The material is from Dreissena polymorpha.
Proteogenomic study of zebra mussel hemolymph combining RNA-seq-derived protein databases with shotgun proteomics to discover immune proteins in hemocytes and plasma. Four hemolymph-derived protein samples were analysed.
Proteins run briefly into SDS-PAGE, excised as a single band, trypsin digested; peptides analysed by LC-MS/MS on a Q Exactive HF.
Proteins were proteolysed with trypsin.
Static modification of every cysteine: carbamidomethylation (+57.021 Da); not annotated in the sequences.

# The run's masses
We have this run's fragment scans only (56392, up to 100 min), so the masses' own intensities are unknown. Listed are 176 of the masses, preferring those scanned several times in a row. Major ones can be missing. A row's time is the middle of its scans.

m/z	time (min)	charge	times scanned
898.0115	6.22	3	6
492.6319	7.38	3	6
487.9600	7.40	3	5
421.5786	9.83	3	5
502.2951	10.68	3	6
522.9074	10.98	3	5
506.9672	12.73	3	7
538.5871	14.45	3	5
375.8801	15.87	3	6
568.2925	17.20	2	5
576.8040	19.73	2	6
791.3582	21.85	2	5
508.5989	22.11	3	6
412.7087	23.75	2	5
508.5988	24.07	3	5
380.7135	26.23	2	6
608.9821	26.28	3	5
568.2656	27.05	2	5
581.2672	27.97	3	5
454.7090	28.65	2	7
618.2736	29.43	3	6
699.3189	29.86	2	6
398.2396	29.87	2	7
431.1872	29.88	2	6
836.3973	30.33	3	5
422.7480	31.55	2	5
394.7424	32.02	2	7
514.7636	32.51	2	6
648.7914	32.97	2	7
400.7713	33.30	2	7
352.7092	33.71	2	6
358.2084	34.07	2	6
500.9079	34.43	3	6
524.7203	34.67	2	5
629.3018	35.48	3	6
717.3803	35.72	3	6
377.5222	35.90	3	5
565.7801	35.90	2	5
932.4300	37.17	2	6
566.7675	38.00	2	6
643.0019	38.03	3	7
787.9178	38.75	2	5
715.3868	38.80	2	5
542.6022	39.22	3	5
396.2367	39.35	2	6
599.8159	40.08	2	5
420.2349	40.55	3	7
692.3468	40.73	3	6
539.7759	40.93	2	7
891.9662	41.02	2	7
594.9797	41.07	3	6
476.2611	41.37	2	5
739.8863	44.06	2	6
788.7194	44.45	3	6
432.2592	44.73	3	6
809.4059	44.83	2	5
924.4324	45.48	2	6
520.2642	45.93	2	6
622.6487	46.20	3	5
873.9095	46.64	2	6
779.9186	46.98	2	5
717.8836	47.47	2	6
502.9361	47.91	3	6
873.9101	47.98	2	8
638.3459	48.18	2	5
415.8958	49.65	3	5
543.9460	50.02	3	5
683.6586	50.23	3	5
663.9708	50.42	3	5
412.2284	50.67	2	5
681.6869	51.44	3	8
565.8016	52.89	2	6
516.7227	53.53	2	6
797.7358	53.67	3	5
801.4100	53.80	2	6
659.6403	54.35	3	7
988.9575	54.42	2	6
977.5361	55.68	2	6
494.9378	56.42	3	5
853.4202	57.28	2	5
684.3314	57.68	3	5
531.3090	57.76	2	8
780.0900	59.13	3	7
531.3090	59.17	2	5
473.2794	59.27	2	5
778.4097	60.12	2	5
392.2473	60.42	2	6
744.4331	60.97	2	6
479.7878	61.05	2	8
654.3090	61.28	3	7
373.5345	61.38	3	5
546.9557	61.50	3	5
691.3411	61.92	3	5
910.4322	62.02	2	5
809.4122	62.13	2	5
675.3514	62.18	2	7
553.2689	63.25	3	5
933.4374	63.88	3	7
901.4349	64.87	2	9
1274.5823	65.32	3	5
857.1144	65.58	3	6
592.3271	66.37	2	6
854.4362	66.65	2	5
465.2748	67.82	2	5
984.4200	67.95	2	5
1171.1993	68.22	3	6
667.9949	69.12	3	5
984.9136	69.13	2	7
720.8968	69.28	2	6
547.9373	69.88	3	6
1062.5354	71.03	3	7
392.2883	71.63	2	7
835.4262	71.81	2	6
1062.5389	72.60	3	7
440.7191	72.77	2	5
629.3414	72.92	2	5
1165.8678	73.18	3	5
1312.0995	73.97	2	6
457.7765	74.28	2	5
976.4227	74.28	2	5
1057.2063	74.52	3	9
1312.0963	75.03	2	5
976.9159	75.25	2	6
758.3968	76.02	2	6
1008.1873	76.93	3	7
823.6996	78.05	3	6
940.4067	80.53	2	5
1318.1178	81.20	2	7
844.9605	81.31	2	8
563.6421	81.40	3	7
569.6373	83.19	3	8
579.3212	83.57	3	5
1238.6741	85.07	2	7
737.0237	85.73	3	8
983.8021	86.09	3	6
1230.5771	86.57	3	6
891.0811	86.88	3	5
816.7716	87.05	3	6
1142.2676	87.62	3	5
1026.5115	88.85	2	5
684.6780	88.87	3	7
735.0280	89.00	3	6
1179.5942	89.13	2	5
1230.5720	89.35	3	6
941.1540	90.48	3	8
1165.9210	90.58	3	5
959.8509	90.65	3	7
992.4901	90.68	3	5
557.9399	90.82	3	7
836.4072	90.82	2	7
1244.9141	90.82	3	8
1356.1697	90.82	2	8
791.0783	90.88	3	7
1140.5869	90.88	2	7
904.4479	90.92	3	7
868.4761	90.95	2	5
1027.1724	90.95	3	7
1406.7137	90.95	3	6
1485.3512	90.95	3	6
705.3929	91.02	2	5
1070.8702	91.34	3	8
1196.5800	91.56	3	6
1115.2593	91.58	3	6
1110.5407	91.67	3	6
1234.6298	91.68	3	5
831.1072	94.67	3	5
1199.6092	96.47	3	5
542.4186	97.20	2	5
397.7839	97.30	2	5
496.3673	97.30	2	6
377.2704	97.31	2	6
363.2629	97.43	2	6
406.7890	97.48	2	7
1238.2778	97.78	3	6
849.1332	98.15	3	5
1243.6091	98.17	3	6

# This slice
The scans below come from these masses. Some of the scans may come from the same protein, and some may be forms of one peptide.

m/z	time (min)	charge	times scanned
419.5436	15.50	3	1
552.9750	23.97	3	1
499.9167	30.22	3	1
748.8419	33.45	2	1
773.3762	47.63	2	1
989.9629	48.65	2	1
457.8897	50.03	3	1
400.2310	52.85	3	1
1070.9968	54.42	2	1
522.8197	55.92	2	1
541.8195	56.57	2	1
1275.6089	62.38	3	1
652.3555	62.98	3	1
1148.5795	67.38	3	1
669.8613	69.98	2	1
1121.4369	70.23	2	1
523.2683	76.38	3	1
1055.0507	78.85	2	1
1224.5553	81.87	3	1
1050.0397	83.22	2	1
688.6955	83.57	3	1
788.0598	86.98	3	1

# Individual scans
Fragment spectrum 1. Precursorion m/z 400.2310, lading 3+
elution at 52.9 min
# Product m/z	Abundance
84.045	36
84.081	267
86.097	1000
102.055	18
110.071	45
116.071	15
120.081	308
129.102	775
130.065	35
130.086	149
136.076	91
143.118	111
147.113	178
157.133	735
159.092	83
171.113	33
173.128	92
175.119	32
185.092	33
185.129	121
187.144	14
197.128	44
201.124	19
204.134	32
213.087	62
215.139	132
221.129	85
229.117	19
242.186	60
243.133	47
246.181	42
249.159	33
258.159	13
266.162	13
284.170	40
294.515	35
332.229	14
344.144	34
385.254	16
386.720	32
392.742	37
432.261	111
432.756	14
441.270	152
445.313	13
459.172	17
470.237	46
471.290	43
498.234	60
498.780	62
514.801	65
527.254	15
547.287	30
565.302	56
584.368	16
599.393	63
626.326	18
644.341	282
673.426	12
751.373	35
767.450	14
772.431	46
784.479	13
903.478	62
Assignment: AIELKPDWVK (confident, 99%)
Identified fragments: [(84.045, "imm E-H2O"), (84.081, "imm K-NH3"), (86.097, "imm L/I"), (102.055, "imm E"), (129.102, "y1-H2O"), (130.086, "y1-NH3"), (147.113, "y1"), (157.133, "a2"), (159.092, "imm W"), (185.092, "PD-CO internal"), (185.129, "b2"), (213.087, "PD internal"), (215.139, "IE-CO internal"), (242.186, "LK internal"), (243.133, "IE internal"), (246.181, "y2"), (386.720, "y6++"), (432.261, "y3"), (498.234, "PDWV internal"), (498.780, "y8-H2O++"), (547.287, "y4"), (626.326, "y5-H2O"), (644.341, "y5"), (772.431, "y6")]

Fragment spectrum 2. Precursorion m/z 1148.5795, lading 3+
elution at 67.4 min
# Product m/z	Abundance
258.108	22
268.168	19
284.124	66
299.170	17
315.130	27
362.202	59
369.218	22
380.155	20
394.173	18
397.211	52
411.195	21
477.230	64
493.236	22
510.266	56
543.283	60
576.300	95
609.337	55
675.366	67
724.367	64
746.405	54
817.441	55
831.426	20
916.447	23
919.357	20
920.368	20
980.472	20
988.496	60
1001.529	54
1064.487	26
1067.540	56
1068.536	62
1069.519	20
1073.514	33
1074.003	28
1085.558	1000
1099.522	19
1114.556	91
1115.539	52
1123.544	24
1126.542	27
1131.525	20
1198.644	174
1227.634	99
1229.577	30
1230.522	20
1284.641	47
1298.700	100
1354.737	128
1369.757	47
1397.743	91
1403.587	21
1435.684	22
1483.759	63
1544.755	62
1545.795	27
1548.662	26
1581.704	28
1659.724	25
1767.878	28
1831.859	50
Assignment: no peptide assigned

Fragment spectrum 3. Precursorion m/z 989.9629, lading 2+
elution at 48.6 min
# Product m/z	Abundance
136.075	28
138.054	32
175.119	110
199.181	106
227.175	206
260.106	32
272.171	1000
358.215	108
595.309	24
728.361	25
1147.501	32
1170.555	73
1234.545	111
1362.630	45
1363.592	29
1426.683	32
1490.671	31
Assignment: ILMMQQSGSM[Oxidation]QNINDPR (confident, 99%)
Identified fragments: [(175.119, "y1"), (199.181, "a2"), (227.175, "b2"), (260.106, "MQ internal"), (272.171, "y2"), (358.215, "b3"), (728.361, "y6"), (1170.555, "y11-CH4SO"), (1234.545, "y11"), (1490.671, "y13")]

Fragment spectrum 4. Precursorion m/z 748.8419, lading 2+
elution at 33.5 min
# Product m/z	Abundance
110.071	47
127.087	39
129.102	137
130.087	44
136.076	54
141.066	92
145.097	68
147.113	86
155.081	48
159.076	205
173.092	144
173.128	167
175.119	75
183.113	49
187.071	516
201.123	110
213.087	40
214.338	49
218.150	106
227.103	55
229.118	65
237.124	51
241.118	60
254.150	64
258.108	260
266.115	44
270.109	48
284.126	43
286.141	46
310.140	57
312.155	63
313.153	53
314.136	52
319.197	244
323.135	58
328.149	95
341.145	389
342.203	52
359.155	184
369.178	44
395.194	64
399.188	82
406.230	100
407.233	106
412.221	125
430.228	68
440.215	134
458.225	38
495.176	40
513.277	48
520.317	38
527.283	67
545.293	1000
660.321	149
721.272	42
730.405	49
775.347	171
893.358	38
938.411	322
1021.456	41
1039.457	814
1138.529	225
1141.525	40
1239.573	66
Assignment: GEATVTYDDPETAK (confident, 99%)
Identified fragments: [(129.102, "y1-H2O"), (130.087, "y1-NH3"), (136.076, "imm Y"), (145.097, "AT-CO internal"), (147.113, "y1"), (155.081, "AT-H2O internal"), (159.076, "a2"), (173.092, "AT internal"), (187.071, "b2"), (201.123, "y2-NH3"), (213.087, "DP internal"), (218.150, "y2"), (227.103, "PE internal"), (258.108, "b3"), (310.140, "PET-H2O internal"), (319.197, "y3"), (328.149, "PET internal"), (341.145, "b4-H2O"), (359.155, "b4"), (399.188, "PETA internal"), (430.228, "y4-H2O"), (440.215, "b5-H2O"), (458.225, "b5"), (527.283, "y5-H2O"), (545.293, "y5"), (660.321, "y6"), (775.347, "y7"), (938.411, "y8"), (1021.456, "y9-H2O"), (1039.457, "y9"), (1138.529, "y10"), (1239.573, "y11")]

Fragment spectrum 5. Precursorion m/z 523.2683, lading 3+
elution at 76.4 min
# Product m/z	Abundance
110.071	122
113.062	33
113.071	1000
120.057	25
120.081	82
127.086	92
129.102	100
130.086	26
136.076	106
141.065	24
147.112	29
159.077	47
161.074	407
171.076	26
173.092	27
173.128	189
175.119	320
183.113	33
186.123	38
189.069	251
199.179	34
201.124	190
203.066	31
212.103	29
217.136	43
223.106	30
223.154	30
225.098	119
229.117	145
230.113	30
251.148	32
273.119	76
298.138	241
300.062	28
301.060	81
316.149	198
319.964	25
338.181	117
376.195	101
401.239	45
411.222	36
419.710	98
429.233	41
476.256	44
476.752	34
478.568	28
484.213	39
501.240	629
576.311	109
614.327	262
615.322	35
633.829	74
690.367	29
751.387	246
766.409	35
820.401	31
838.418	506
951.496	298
Assignment: GMLDSIISHLPNDR (confident, 99%)
Identified fragments: [(110.071, "imm H"), (161.074, "a2"), (173.128, "SI-CO internal"), (175.119, "y1"), (183.113, "SI-H2O internal"), (189.069, "b2"), (201.124, "SI internal"), (203.066, "DS internal"), (212.103, "PN internal"), (223.154, "HL-CO internal"), (225.098, "SH internal"), (229.117, "LD internal"), (251.148, "HL internal"), (273.119, "y2-NH3"), (298.138, "LDS-H2O internal"), (316.149, "LDS internal"), (338.181, "ISH internal"), (376.195, "y6++"), (401.239, "SIIS internal"), (419.710, "y7++"), (429.233, "LDSI internal"), (476.256, "y8++"), (484.213, "y4-NH3"), (501.240, "y4"), (576.311, "y10++"), (614.327, "y5"), (633.829, "y11++"), (690.367, "y12++"), (751.387, "y6"), (820.401, "y7-H2O"), (838.418, "y7"), (951.496, "y8")]

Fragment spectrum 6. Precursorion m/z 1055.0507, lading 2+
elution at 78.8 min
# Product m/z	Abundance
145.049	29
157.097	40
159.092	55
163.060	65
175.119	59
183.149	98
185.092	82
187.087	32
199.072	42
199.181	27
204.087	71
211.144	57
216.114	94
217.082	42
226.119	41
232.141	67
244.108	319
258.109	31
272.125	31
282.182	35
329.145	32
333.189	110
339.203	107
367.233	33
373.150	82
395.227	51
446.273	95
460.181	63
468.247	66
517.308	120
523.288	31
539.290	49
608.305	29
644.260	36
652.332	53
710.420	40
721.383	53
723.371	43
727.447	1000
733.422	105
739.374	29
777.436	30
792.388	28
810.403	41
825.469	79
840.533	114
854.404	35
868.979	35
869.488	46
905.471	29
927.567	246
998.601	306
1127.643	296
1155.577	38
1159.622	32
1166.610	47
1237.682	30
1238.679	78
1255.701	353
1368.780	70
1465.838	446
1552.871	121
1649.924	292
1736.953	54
Assignment: GWESPSPIQEASIPIALTGR (confident, 99%)
Identified fragments: [(157.097, "SP-CO internal"), (159.092, "imm W"), (175.119, "y1"), (183.149, "PI-CO internal"), (185.092, "SP internal"), (199.072, "ES-H2O internal"), (211.144, "PI internal"), (216.114, "a2"), (217.082, "ES internal"), (232.141, "y2"), (244.108, "b2"), (258.109, "QE internal"), (272.125, "SPS internal"), (282.182, "PIA internal"), (329.145, "QEA internal"), (333.189, "y3"), (339.203, "PIQ internal"), (373.150, "b3"), (395.227, "PSPI internal"), (446.273, "y4"), (460.181, "b4"), (468.247, "PIQE internal"), (517.308, "y5"), (523.288, "PSPIQ internal"), (652.332, "PSPIQE internal"), (710.420, "y7-NH3"), (727.447, "y7"), (733.422, "y14++"), (825.469, "y16++"), (840.533, "y8"), (854.404, "b8"), (868.979, "y17++"), (869.488, "y17++ isotope"), (927.567, "y9"), (998.601, "y10"), (1127.643, "y11"), (1237.682, "y12-H2O"), (1238.679, "y12-NH3"), (1255.701, "y12"), (1368.780, "y13"), (1465.838, "y14"), (1552.871, "y15"), (1649.924, "y16"), (1736.953, "y17")]

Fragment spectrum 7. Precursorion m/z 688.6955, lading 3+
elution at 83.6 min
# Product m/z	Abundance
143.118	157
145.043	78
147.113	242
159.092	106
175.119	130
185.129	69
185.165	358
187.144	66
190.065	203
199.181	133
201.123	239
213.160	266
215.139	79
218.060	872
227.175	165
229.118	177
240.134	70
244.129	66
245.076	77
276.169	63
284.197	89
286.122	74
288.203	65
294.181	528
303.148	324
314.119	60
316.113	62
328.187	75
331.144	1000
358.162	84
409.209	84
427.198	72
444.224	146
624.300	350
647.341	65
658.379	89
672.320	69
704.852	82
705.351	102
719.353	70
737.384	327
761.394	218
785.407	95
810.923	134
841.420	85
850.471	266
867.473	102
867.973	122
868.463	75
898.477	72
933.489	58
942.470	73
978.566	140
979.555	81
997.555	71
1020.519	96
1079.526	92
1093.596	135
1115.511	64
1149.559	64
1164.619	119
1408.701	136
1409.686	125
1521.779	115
Assignment: CGILVLDEADKLLSQDFK (confident, 99%)
Identified fragments: [(147.113, "y1"), (185.165, "LV-CO internal"), (190.065, "a2"), (199.181, "IL-CO internal"), (201.123, "LS internal"), (213.160, "LV internal"), (218.060, "b2"), (227.175, "IL internal"), (229.118, "LD internal"), (244.129, "DK internal"), (245.076, "DE internal"), (276.169, "y2-H2O"), (284.197, "GIL internal"), (294.181, "y2"), (303.148, "a3"), (316.113, "DEA internal"), (328.187, "VLD internal"), (331.144, "b3"), (358.162, "LDE internal"), (409.209, "y3"), (444.224, "b4"), (624.300, "y5"), (647.341, "y11++"), (704.852, "y12++"), (705.351, "y12++ isotope"), (737.384, "y6"), (761.394, "y13++"), (810.923, "y14++"), (850.471, "y7"), (867.473, "y15++"), (867.973, "y15++ isotope"), (978.566, "y8"), (1093.596, "y9"), (1164.619, "y10"), (1408.701, "y12"), (1521.779, "y13")]

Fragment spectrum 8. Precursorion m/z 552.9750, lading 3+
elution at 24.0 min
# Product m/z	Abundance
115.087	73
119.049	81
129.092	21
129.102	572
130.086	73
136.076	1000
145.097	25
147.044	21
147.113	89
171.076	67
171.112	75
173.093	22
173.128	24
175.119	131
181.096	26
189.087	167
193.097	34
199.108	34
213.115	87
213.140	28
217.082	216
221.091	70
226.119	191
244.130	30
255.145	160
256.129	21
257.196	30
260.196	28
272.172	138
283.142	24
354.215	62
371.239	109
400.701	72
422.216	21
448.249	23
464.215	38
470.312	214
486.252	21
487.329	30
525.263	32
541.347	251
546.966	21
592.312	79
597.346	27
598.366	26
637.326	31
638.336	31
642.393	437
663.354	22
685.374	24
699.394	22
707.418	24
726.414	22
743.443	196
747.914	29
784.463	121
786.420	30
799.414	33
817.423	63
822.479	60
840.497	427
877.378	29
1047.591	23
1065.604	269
Assignment: YGDKKPQPTTAVVPR (confident, 99%)
Identified fragments: [(136.076, "imm Y"), (145.097, "TA-CO internal"), (171.112, "AV internal"), (173.093, "TA internal"), (175.119, "y1"), (181.096, "PT-H2O internal"), (193.097, "a2"), (199.108, "PT internal"), (221.091, "b2"), (226.119, "PQ internal"), (244.130, "DK internal"), (255.145, "y2-NH3"), (257.196, "KK internal"), (272.172, "y2"), (354.215, "y3-NH3"), (371.239, "y3"), (400.701, "b7-NH3++"), (464.215, "b4"), (470.312, "y4"), (541.347, "y5"), (546.966, "precursor-H2O+++"), (592.312, "b5"), (642.393, "y6"), (726.414, "y7-NH3"), (743.443, "y7"), (799.414, "b7-H2O"), (817.423, "b7"), (822.479, "y8-H2O"), (840.497, "y8"), (1047.591, "y10-H2O"), (1065.604, "y10")]

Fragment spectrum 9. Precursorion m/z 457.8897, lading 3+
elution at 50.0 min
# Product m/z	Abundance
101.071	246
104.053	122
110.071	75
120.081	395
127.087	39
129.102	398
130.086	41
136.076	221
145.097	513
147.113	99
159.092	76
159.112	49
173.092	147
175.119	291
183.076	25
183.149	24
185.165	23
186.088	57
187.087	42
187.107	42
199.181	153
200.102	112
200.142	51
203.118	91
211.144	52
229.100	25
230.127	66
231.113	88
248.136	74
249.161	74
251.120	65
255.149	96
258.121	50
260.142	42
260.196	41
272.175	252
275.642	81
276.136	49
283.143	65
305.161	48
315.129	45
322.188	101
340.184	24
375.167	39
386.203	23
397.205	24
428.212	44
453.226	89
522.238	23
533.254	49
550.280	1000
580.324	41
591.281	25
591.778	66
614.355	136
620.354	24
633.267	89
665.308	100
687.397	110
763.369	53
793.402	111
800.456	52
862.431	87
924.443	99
Assignment: TAQFMKDPMFR (confident, 99%)
Identified fragments: [(101.071, "imm Q"), (104.053, "imm M"), (120.081, "imm F"), (145.097, "a2"), (173.092, "b2"), (175.119, "y1"), (200.102, "AQ internal"), (229.100, "PM internal"), (260.142, "MK internal"), (275.642, "y4++"), (276.136, "QF internal"), (283.143, "b3-H2O"), (305.161, "y2-NH3"), (322.188, "y2"), (375.167, "MKD internal"), (397.205, "y6++"), (453.226, "y3"), (522.238, "FMKD internal"), (533.254, "y4-NH3"), (550.280, "y4"), (591.281, "y9-H2O++"), (591.778, "y9-NH3++"), (665.308, "y5"), (793.402, "y6"), (924.443, "y7")]

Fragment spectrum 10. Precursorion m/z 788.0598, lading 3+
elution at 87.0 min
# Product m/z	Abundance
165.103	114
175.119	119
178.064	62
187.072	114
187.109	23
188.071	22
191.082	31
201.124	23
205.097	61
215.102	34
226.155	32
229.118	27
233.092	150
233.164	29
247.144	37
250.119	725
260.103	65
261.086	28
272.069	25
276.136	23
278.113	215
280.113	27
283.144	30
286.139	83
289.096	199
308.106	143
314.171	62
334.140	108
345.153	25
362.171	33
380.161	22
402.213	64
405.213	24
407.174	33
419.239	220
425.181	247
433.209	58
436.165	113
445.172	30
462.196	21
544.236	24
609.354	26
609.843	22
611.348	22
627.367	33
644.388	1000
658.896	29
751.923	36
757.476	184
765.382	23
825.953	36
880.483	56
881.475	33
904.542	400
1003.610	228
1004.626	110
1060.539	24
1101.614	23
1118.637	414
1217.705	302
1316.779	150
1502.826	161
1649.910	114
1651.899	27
Assignment: NYFCQFGEVVDVFIPKPFR (confident, 99%)
Identified fragments: [(175.119, "y1"), (187.072, "GE internal"), (187.109, "VD-CO internal"), (201.124, "EV-CO internal"), (205.097, "FG internal"), (215.102, "VD internal"), (226.155, "PK internal"), (229.118, "EV internal"), (247.144, "VF internal"), (250.119, "a2"), (260.103, "b2-H2O"), (261.086, "b2-NH3"), (276.136, "QF internal"), (278.113, "b2"), (280.113, "FC-CO internal"), (286.139, "GEV internal"), (289.096, "CQ internal"), (308.106, "FC internal"), (314.171, "VVD internal"), (334.140, "FGE internal"), (362.171, "DVF internal"), (402.213, "y3-NH3"), (407.174, "b3-H2O"), (419.239, "y3"), (425.181, "b3"), (433.209, "FGEV internal"), (436.165, "FCQ internal"), (462.196, "QFGE internal"), (609.354, "y10++"), (627.367, "y5-NH3"), (644.388, "y5"), (658.896, "y11++"), (751.923, "y13++"), (757.476, "y6"), (880.483, "y15-H2O++"), (904.542, "y7"), (1003.610, "y8"), (1101.614, "y9-NH3"), (1118.637, "y9"), (1217.705, "y10"), (1316.779, "y11"), (1502.826, "y13"), (1649.910, "y14")]

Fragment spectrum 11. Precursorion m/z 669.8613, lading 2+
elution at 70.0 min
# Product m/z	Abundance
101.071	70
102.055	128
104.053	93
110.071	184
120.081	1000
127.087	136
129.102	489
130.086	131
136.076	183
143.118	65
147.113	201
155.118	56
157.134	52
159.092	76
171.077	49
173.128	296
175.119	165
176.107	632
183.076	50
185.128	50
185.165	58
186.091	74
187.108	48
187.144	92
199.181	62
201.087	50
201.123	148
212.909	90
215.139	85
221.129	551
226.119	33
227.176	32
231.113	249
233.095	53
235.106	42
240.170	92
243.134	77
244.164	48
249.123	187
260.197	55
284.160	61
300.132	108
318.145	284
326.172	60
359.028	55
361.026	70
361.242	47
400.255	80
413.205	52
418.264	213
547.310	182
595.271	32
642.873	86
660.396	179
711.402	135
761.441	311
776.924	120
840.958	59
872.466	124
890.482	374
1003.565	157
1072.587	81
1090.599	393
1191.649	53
Assignment: FTSLETLEGTLK (confident, 99%)
Identified fragments: [(102.055, "imm E"), (120.081, "imm F"), (129.102, "y1-H2O"), (130.086, "y1-NH3"), (147.113, "y1"), (173.128, "SL-CO internal"), (187.144, "TL-CO internal"), (201.123, "SL internal"), (215.139, "TL internal"), (221.129, "a2"), (231.113, "b2-H2O"), (243.134, "LE internal"), (249.123, "b2"), (260.197, "y2"), (318.145, "b3-H2O"), (361.242, "y3"), (400.255, "y4-H2O"), (418.264, "y4"), (547.310, "y5"), (660.396, "y6"), (761.441, "y7"), (872.466, "y8-H2O"), (890.482, "y8"), (1003.565, "y9"), (1072.587, "y10-H2O"), (1090.599, "y10"), (1191.649, "y11")]

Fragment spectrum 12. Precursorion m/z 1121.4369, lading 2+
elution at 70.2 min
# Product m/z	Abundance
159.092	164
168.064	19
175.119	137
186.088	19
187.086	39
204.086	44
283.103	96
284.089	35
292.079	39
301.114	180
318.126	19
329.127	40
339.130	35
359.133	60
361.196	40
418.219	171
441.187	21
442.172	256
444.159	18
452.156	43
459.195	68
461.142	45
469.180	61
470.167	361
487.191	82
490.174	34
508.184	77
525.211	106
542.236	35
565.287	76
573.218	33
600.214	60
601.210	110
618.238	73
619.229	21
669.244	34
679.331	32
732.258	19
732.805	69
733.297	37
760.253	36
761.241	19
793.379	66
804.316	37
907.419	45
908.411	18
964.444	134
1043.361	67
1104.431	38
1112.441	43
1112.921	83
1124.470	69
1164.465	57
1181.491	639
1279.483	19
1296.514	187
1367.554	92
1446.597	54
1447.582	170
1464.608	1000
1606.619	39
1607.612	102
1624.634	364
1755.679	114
Assignment: QGDWMCPADGCGNNNFGWR (confident, 99%)
Identified fragments: [(159.092, "imm W"), (175.119, "y1"), (186.088, "b2"), (283.103, "b3-H2O"), (284.089, "b3-NH3"), (292.079, "MC internal"), (301.114, "b3"), (318.126, "WM internal"), (329.127, "CPA internal"), (359.133, "GDW internal"), (361.196, "y2"), (418.219, "y3"), (469.180, "b4-H2O"), (470.167, "b4-NH3"), (487.191, "b4"), (490.174, "GDWM internal"), (565.287, "y4"), (601.210, "b5-NH3"), (618.238, "b5"), (679.331, "y5"), (732.805, "y13++"), (760.253, "b6-H2O"), (761.241, "b6-NH3"), (793.379, "y6"), (804.316, "y14-NH3++"), (907.419, "y7"), (964.444, "y8"), (1043.361, "b9-H2O"), (1112.441, "precursor-H2O++"), (1112.921, "precursor-NH3++"), (1124.470, "y9"), (1164.465, "y10-NH3"), (1181.491, "y10"), (1279.483, "y11-NH3"), (1296.514, "y11"), (1367.554, "y12"), (1446.597, "y13-H2O"), (1447.582, "y13-NH3"), (1464.608, "y13"), (1606.619, "y14-H2O"), (1607.612, "y14-NH3"), (1624.634, "y14"), (1755.679, "y15")]

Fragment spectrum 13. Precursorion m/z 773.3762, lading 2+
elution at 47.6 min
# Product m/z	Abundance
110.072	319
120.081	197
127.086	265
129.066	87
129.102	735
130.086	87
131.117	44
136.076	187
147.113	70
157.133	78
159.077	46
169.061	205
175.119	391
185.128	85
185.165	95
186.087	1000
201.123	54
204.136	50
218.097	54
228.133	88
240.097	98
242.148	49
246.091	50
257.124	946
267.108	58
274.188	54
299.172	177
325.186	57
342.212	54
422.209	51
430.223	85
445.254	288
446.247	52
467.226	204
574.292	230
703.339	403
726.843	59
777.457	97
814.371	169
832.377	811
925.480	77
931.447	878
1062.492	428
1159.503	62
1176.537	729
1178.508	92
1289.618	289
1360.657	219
Assignment: GQALNMVEEEGNVR (fairly confident, 90%)
Identified fragments: [(157.133, "AL-CO internal"), (169.061, "b2-NH3"), (175.119, "y1"), (185.128, "AL internal"), (186.087, "b2"), (218.097, "NM-CO internal"), (228.133, "LN internal"), (240.097, "b3-NH3"), (246.091, "NM internal"), (257.124, "b3"), (274.188, "y2"), (299.172, "ALN internal"), (445.254, "y4"), (467.226, "b5-NH3"), (574.292, "y5"), (703.339, "y6"), (814.371, "y7-H2O"), (832.377, "y7"), (931.447, "y8"), (1062.492, "y9"), (1159.503, "y10-NH3"), (1176.537, "y10"), (1289.618, "y11"), (1360.657, "y12")]

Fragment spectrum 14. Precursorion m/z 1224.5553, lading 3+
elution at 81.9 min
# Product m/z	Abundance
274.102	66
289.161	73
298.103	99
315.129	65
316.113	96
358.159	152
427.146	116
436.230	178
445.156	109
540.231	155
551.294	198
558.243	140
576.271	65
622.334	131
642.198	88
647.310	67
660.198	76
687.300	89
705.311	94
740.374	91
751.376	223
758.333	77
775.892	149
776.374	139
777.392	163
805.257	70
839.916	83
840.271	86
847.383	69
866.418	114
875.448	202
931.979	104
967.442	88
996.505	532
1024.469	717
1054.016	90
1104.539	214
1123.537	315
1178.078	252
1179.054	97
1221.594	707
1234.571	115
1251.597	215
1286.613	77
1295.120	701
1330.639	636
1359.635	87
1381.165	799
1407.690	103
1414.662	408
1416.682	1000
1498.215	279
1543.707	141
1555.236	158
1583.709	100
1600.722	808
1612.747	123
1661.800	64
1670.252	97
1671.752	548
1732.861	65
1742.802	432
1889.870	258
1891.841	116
Assignment: SSSADDNYATAFSFTDEIAQATCTAIRPEGGYVR (confident, 99%)
Identified fragments: [(274.102, "SAD internal"), (315.129, "b4-H2O"), (358.159, "DEI internal"), (551.294, "y5"), (740.374, "y13++"), (775.892, "y14++"), (777.392, "y7"), (839.916, "y15++"), (875.448, "y16++"), (931.979, "y17++"), (996.505, "y18++"), (1054.016, "y19++"), (1104.539, "y20++"), (1178.078, "y21++"), (1221.594, "y22++"), (1286.613, "y23-NH3++"), (1295.120, "y23++"), (1330.639, "y24++"), (1381.165, "y25++"), (1407.690, "y26-H2O++"), (1416.682, "y26++"), (1498.215, "y27++"), (1555.236, "y28++"), (1612.747, "y29++"), (1661.800, "y15-NH3"), (1670.252, "y30++"), (1732.861, "y16-NH3")]
Further peaks fit a co-eluting peptide: EADELFAAGEYQVGTDESVFNR, 2+, precursor 1224.05. Ions: y2 289.161, b3 316.113, y3 436.230, b4 445.156, b5 558.243, y5 622.334, b6 705.311, y6 751.376, b8 847.383, y8 967.442, y9 1024.469, y10 1123.537, y11 1251.597, y12 1414.662, y13 1543.707, y14 1600.722, y15 1671.752, y16 1742.802, y17 1889.870

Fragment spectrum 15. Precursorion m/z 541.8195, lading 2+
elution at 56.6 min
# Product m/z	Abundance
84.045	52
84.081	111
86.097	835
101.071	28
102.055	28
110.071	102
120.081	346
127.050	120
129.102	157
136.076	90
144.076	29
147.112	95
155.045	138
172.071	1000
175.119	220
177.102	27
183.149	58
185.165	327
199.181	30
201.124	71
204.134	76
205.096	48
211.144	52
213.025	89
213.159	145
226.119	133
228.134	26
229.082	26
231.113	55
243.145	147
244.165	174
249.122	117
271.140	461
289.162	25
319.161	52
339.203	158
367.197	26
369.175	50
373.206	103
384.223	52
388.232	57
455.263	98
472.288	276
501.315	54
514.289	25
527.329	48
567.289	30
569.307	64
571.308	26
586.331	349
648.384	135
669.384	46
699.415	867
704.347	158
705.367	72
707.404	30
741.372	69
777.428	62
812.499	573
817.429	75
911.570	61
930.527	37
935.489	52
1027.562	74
Assignment: GNVIINPLSR (confident, 99%)
Identified fragments: [(86.097, "imm L/I"), (144.076, "a2"), (155.045, "b2-NH3"), (172.071, "b2"), (175.119, "y1"), (183.149, "PL-CO internal"), (185.165, "VI-CO internal"), (201.124, "LS internal"), (211.144, "PL internal"), (213.159, "VI internal"), (228.134, "IN internal"), (243.145, "a3"), (271.140, "b3"), (367.197, "b4-NH3"), (384.223, "b4"), (455.263, "y4-NH3"), (472.288, "y4"), (569.307, "y5-NH3"), (586.331, "y5"), (699.415, "y6"), (812.499, "y7"), (911.570, "y8")]

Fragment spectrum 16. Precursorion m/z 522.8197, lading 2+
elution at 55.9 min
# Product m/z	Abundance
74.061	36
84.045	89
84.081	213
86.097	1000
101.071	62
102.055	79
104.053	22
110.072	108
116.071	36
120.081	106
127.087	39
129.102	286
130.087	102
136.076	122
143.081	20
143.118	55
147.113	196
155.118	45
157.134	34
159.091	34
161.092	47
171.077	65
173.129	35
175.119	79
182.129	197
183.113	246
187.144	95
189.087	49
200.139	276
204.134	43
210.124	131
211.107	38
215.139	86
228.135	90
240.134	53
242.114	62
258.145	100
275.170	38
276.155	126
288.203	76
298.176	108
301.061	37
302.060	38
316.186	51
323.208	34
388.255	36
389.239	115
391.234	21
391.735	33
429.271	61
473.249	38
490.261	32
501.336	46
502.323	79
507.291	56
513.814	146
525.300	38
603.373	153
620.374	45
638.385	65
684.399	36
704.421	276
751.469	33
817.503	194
Assignment: QVITTLLEK (confident, 99%)
Identified fragments: [(74.061, "imm T"), (84.045, "imm E-H2O"), (84.081, "imm K-NH3"), (86.097, "imm L/I"), (101.071, "a1"), (102.055, "imm E"), (129.102, "y1-H2O"), (130.087, "y1-NH3"), (147.113, "y1"), (187.144, "IT-CO internal"), (200.139, "a2"), (210.124, "b2-H2O"), (211.107, "b2-NH3"), (215.139, "IT internal"), (228.135, "b2"), (258.145, "y2-H2O"), (276.155, "y2"), (298.176, "ITT-H2O internal"), (316.186, "ITT internal"), (323.208, "b3-H2O"), (389.239, "y3"), (429.271, "ITTL internal"), (502.323, "y4"), (513.814, "precursor-H2O++"), (525.300, "b5-H2O"), (603.373, "y5"), (638.385, "b6-H2O"), (704.421, "y6"), (751.469, "b7-H2O"), (817.503, "y7")]

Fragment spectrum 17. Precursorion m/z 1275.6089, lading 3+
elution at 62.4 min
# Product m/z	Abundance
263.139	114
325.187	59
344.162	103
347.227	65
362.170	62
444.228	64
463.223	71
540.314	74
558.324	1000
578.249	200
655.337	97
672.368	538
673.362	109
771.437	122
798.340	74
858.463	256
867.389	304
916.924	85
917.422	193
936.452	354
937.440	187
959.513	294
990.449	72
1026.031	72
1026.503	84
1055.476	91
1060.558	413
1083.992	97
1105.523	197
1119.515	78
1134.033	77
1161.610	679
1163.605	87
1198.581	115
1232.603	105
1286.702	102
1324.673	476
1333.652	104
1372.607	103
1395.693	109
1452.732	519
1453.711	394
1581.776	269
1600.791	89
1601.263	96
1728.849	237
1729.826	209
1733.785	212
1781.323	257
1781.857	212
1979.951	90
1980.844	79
Assignment: YVPTYTDTTRPAQTGGGGGDVFEGAYTTTSVNPNLSK isolated at M+2 (leaning, 75%); or YVPTYTDTTRPAQ[Deamidated]TGGGGGDVFEGAYTTTSVNPNLSK isolated at M+1 (doubtful, 15%)
A deamidated peptide is hard to tell from a heavier isotope of the unmodified one.
Identified fragments (top candidate): [(263.139, "b2"), (325.187, "PNL internal"), (344.162, "PTY-H2O internal"), (347.227, "y3"), (362.170, "PTY internal"), (540.314, "y5-H2O"), (558.324, "y5"), (578.249, "PTYTD internal"), (655.337, "y6-NH3"), (672.368, "y6"), (771.437, "y7"), (858.463, "y8"), (959.513, "y9"), (1060.558, "y10"), (1105.523, "y23-H2O++"), (1161.610, "y11"), (1198.581, "b10"), (1324.673, "y12"), (1452.732, "y14"), (1581.776, "y15"), (1728.849, "y16")]

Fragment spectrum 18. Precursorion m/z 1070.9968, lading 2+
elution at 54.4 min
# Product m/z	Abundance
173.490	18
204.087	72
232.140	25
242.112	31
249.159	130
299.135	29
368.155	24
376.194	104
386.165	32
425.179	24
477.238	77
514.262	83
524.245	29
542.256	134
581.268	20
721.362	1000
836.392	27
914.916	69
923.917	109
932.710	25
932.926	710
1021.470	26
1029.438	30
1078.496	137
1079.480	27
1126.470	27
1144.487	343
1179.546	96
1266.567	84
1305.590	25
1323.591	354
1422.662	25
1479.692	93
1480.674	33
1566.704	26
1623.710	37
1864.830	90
Assignment: YIPGSGSGVGSTGGGADPFTGSGR (confident, 99%)
Identified fragments: [(232.140, "y2"), (242.112, "PGS internal"), (249.159, "a2"), (299.135, "PGSG internal"), (376.194, "y4"), (386.165, "PGSGS internal"), (477.238, "y5"), (581.268, "y13-H2O++"), (721.362, "y7"), (836.392, "y8"), (923.917, "y22-H2O++"), (932.926, "y22++"), (1021.470, "y11"), (1078.496, "y12"), (1179.546, "y13"), (1266.567, "y14"), (1305.590, "b16"), (1323.591, "y15"), (1422.662, "y16"), (1479.692, "y17"), (1566.704, "y18"), (1623.710, "y19"), (1864.830, "y22")]

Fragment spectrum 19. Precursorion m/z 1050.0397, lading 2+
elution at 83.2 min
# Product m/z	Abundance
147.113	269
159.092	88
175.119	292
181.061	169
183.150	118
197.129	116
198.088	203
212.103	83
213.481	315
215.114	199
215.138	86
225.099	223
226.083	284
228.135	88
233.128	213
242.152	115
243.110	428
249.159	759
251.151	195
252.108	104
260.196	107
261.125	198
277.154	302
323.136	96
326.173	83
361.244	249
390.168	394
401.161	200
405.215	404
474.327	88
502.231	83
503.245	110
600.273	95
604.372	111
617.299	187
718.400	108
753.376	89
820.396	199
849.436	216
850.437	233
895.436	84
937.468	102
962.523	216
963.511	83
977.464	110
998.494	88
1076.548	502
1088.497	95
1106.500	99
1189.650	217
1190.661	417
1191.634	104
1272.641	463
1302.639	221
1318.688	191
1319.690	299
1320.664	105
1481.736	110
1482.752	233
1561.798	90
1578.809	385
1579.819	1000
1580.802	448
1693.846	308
Assignment: YLQNPYEINLMDELTLK isolated at M+2 (fairly confident, 95%)
Identified fragments: [(147.113, "y1"), (249.159, "a2"), (260.196, "y2"), (277.154, "b2"), (361.244, "y3"), (390.168, "PYE internal"), (405.215, "b3"), (474.327, "y4"), (502.231, "b4-NH3"), (718.400, "y6"), (849.436, "y7"), (850.437, "y7 isotope"), (962.523, "y8"), (1189.650, "y10"), (1190.661, "y10 isotope"), (1318.688, "y11"), (1319.690, "y11 isotope"), (1481.736, "y12"), (1482.752, "y12 isotope"), (1561.798, "y13-NH3"), (1578.809, "y13"), (1579.819, "y13 isotope")]

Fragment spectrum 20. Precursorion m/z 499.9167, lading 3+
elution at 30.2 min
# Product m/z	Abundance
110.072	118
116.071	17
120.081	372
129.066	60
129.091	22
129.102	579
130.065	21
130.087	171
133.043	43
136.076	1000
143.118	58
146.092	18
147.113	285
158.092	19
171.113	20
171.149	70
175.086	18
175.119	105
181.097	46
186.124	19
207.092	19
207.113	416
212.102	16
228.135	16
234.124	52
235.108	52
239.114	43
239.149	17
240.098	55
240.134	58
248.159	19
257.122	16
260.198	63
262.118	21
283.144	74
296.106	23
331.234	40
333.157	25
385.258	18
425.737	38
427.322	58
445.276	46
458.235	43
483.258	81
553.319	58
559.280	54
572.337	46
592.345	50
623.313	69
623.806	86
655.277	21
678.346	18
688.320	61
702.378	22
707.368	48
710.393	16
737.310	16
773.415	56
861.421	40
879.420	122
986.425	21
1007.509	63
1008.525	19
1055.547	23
Assignment: AYQQKGDDFNAIK (confident, 99%)
Identified fragments: [(120.081, "imm F"), (129.102, "y1-H2O"), (130.087, "y1-NH3"), (136.076, "imm Y"), (147.113, "y1"), (186.124, "KG internal"), (207.113, "a2"), (234.124, "FN-CO internal"), (235.108, "b2"), (257.122, "QQ internal"), (260.198, "y2"), (262.118, "FN internal"), (331.234, "y3"), (333.157, "FNA internal"), (445.276, "y4"), (559.280, "y10-H2O++"), (592.345, "y5"), (623.313, "y11-H2O++"), (623.806, "y11-NH3++"), (707.368, "y6"), (879.420, "y8"), (1007.509, "y9")]

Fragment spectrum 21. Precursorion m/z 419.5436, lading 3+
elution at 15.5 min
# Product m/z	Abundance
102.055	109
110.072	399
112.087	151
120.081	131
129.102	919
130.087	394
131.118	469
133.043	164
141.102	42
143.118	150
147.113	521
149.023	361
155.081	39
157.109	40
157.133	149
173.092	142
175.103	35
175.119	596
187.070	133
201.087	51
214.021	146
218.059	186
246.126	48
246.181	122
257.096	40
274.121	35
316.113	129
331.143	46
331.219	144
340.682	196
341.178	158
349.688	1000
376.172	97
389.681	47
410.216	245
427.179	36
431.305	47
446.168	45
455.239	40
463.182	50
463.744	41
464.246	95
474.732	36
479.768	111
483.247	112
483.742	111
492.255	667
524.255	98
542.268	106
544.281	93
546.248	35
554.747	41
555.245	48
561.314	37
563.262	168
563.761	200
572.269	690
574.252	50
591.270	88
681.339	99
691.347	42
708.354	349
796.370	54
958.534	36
Assignment: LCGIDHTERR (confident, 99%)
Identified fragments: [(102.055, "imm E"), (110.072, "imm H"), (112.087, "imm R-NH3"), (133.043, "imm C(cam)"), (157.109, "y1-H2O"), (175.119, "y1"), (218.059, "CG internal"), (246.126, "a2"), (274.121, "b2"), (331.143, "b3"), (331.219, "y2"), (340.682, "y5-H2O++"), (341.178, "y5-NH3++"), (349.688, "y5++"), (446.168, "CGID internal"), (463.744, "y7++"), (483.247, "y8-H2O++"), (483.742, "y8-NH3++"), (492.255, "y8++"), (524.255, "HTER internal"), (544.281, "y4-NH3"), (561.314, "y4"), (563.262, "y9-H2O++"), (563.761, "y9-NH3++"), (572.269, "y9++"), (681.339, "y5-NH3"), (796.370, "y6-NH3")]

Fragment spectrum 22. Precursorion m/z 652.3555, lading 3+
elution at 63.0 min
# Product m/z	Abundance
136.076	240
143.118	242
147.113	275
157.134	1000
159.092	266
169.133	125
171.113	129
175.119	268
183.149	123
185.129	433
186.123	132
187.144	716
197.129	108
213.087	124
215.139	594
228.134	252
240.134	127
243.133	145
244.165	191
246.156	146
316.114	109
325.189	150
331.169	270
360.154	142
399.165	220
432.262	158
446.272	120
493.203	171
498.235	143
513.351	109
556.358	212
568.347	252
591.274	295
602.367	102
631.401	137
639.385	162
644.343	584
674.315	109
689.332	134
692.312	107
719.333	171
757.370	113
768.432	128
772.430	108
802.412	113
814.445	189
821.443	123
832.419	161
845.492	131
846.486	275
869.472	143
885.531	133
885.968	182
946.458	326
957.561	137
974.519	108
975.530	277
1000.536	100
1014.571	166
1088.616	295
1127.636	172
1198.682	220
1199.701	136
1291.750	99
Against scan 1, this peptide measures about 756.37 Da heavier. Recurring here: scan 1's b2, y1, y3, y5 and y6.
Assignment: ALEDAEKAIELKPDWVK (confident, 99%)
Identified fragments: [(147.113, "y1"), (157.134, "a2"), (159.092, "imm W"), (185.129, "b2"), (316.114, "EDA internal"), (399.165, "PDW internal"), (432.262, "y3"), (498.235, "PDWV internal"), (644.343, "y5"), (757.370, "b7"), (772.430, "y6"), (821.443, "y14++"), (885.531, "y7"), (885.968, "y15++"), (1014.571, "y8"), (1127.636, "y9"), (1198.682, "y10")]

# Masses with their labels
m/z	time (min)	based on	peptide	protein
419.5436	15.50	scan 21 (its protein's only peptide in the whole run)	LCGIDHTERR	Phorbol-ester/DAG-type domain-containing protein (A0A9D4CWC5) (rests on one peptide)
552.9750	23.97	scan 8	YGDKKPQPTTAVVPR	TAR DNA-binding protein 43 (A0A9D4E8P3)
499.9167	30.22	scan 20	AYQQKGDDFNAIK	STI1/HOP DP domain-containing protein (A0A9D4QVU0)
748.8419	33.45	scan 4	GEATVTYDDPETAK	RNA-binding protein cabeza-like (A0A9D4RT09)
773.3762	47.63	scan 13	GQALNMVEEEGNVR	Uncharacterized protein (A0A9D4M446)
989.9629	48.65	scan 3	ILMMQQSGSM[Oxidation]QNINDPR	STI1/HOP DP domain-containing protein (A0A9D4QVU0)
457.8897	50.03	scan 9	TAQFMKDPMFR	STI1/HOP DP domain-containing protein (A0A9D4QVU0)
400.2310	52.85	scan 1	AIELKPDWVK	STI1/HOP DP domain-containing protein (A0A9D4QVU0)
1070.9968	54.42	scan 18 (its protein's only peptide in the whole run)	YIPGSGSGVGSTGGGADPFTGSGR	PFU domain-containing protein (A0A9D4HVR4) (rests on one peptide)
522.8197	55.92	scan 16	QVITTLLEK	Uncharacterized protein (A0A9D4M446)
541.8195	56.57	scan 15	GNVIINPLSR	Uncharacterized protein (A0A9D4HGB3)
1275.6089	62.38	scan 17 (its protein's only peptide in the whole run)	YVPTYTDTTRPAQTGGGGGDVFEGAYTTTSVNPNLSK isolated at M+2 (uncertain)	PFU domain-containing protein (A0A9D4HVR4) (rests on one peptide)
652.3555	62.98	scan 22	ALEDAEKAIELKPDWVK	STI1/HOP DP domain-containing protein (A0A9D4QVU0)
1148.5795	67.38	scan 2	unlabelled	-
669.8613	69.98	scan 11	FTSLETLEGTLK	Uncharacterized protein (A0A9D4HGB3)
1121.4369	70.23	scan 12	QGDWMCPADGCGNNNFGWR	RNA-binding protein cabeza-like (A0A9D4RT09)
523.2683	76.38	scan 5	GMLDSIISHLPNDR	RNA helicase (A0A9D4J6E5)
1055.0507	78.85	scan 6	GWESPSPIQEASIPIALTGR	RNA helicase (A0A9D4J6E5)
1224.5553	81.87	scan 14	SSSADDNYATAFSFTDEIAQATCTAIRPEGGYVR	Uncharacterized protein (A0A9D4LS72)
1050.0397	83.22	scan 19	YLQNPYEINLMDELTLK isolated at M+2	RNA helicase (A0A9D4J6E5)
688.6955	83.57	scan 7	CGILVLDEADKLLSQDFK	RNA helicase (A0A9D4J6E5)
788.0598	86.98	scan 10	NYFCQFGEVVDVFIPKPFR	TAR DNA-binding protein 43 (A0A9D4E8P3)

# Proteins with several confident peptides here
- Scans 1, 3, 9, 20 and 22: 5 peptides of STI1/HOP DP domain-containing protein (DPMN_087679, A0A9D4QVU0). These scans cover residues 55-71, 140-150, 153-169 and 323-335 of its 399 residues.
- Scans 4 and 12: 2 peptides of RNA-binding protein cabeza-like (DPMN_001584, A0A9D4RT09). These scans cover residues 309-322 and 382-400 of its 493 residues.
- Scans 5, 6, 7 and 19: 4 peptides of RNA helicase (DPMN_150876, A0A9D4J6E5). These scans cover residues 71-90, 195-226 and 246-262 of its 446 residues.
- Scans 8 and 10: 2 peptides of TAR DNA-binding protein 43 (DPMN_175724, A0A9D4E8P3). These scans cover residues 205-223 and 264-278 of its 411 residues.
- Scans 11 and 15: 2 peptides of Uncharacterized protein (DPMN_105037, A0A9D4HGB3). These scans cover residues 372-381 and 779-790 of its 857 residues.
- Scans 13 and 16: 2 peptides of Uncharacterized protein (DPMN_032401, A0A9D4M446). These scans cover residues 220-233 and 373-381 of its 519 residues.
- Scans 17 and 18: 2 peptides of PFU domain-containing protein (DPMN_057134, A0A9D4HVR4). These scans cover residues 493-553 of its 575 residues.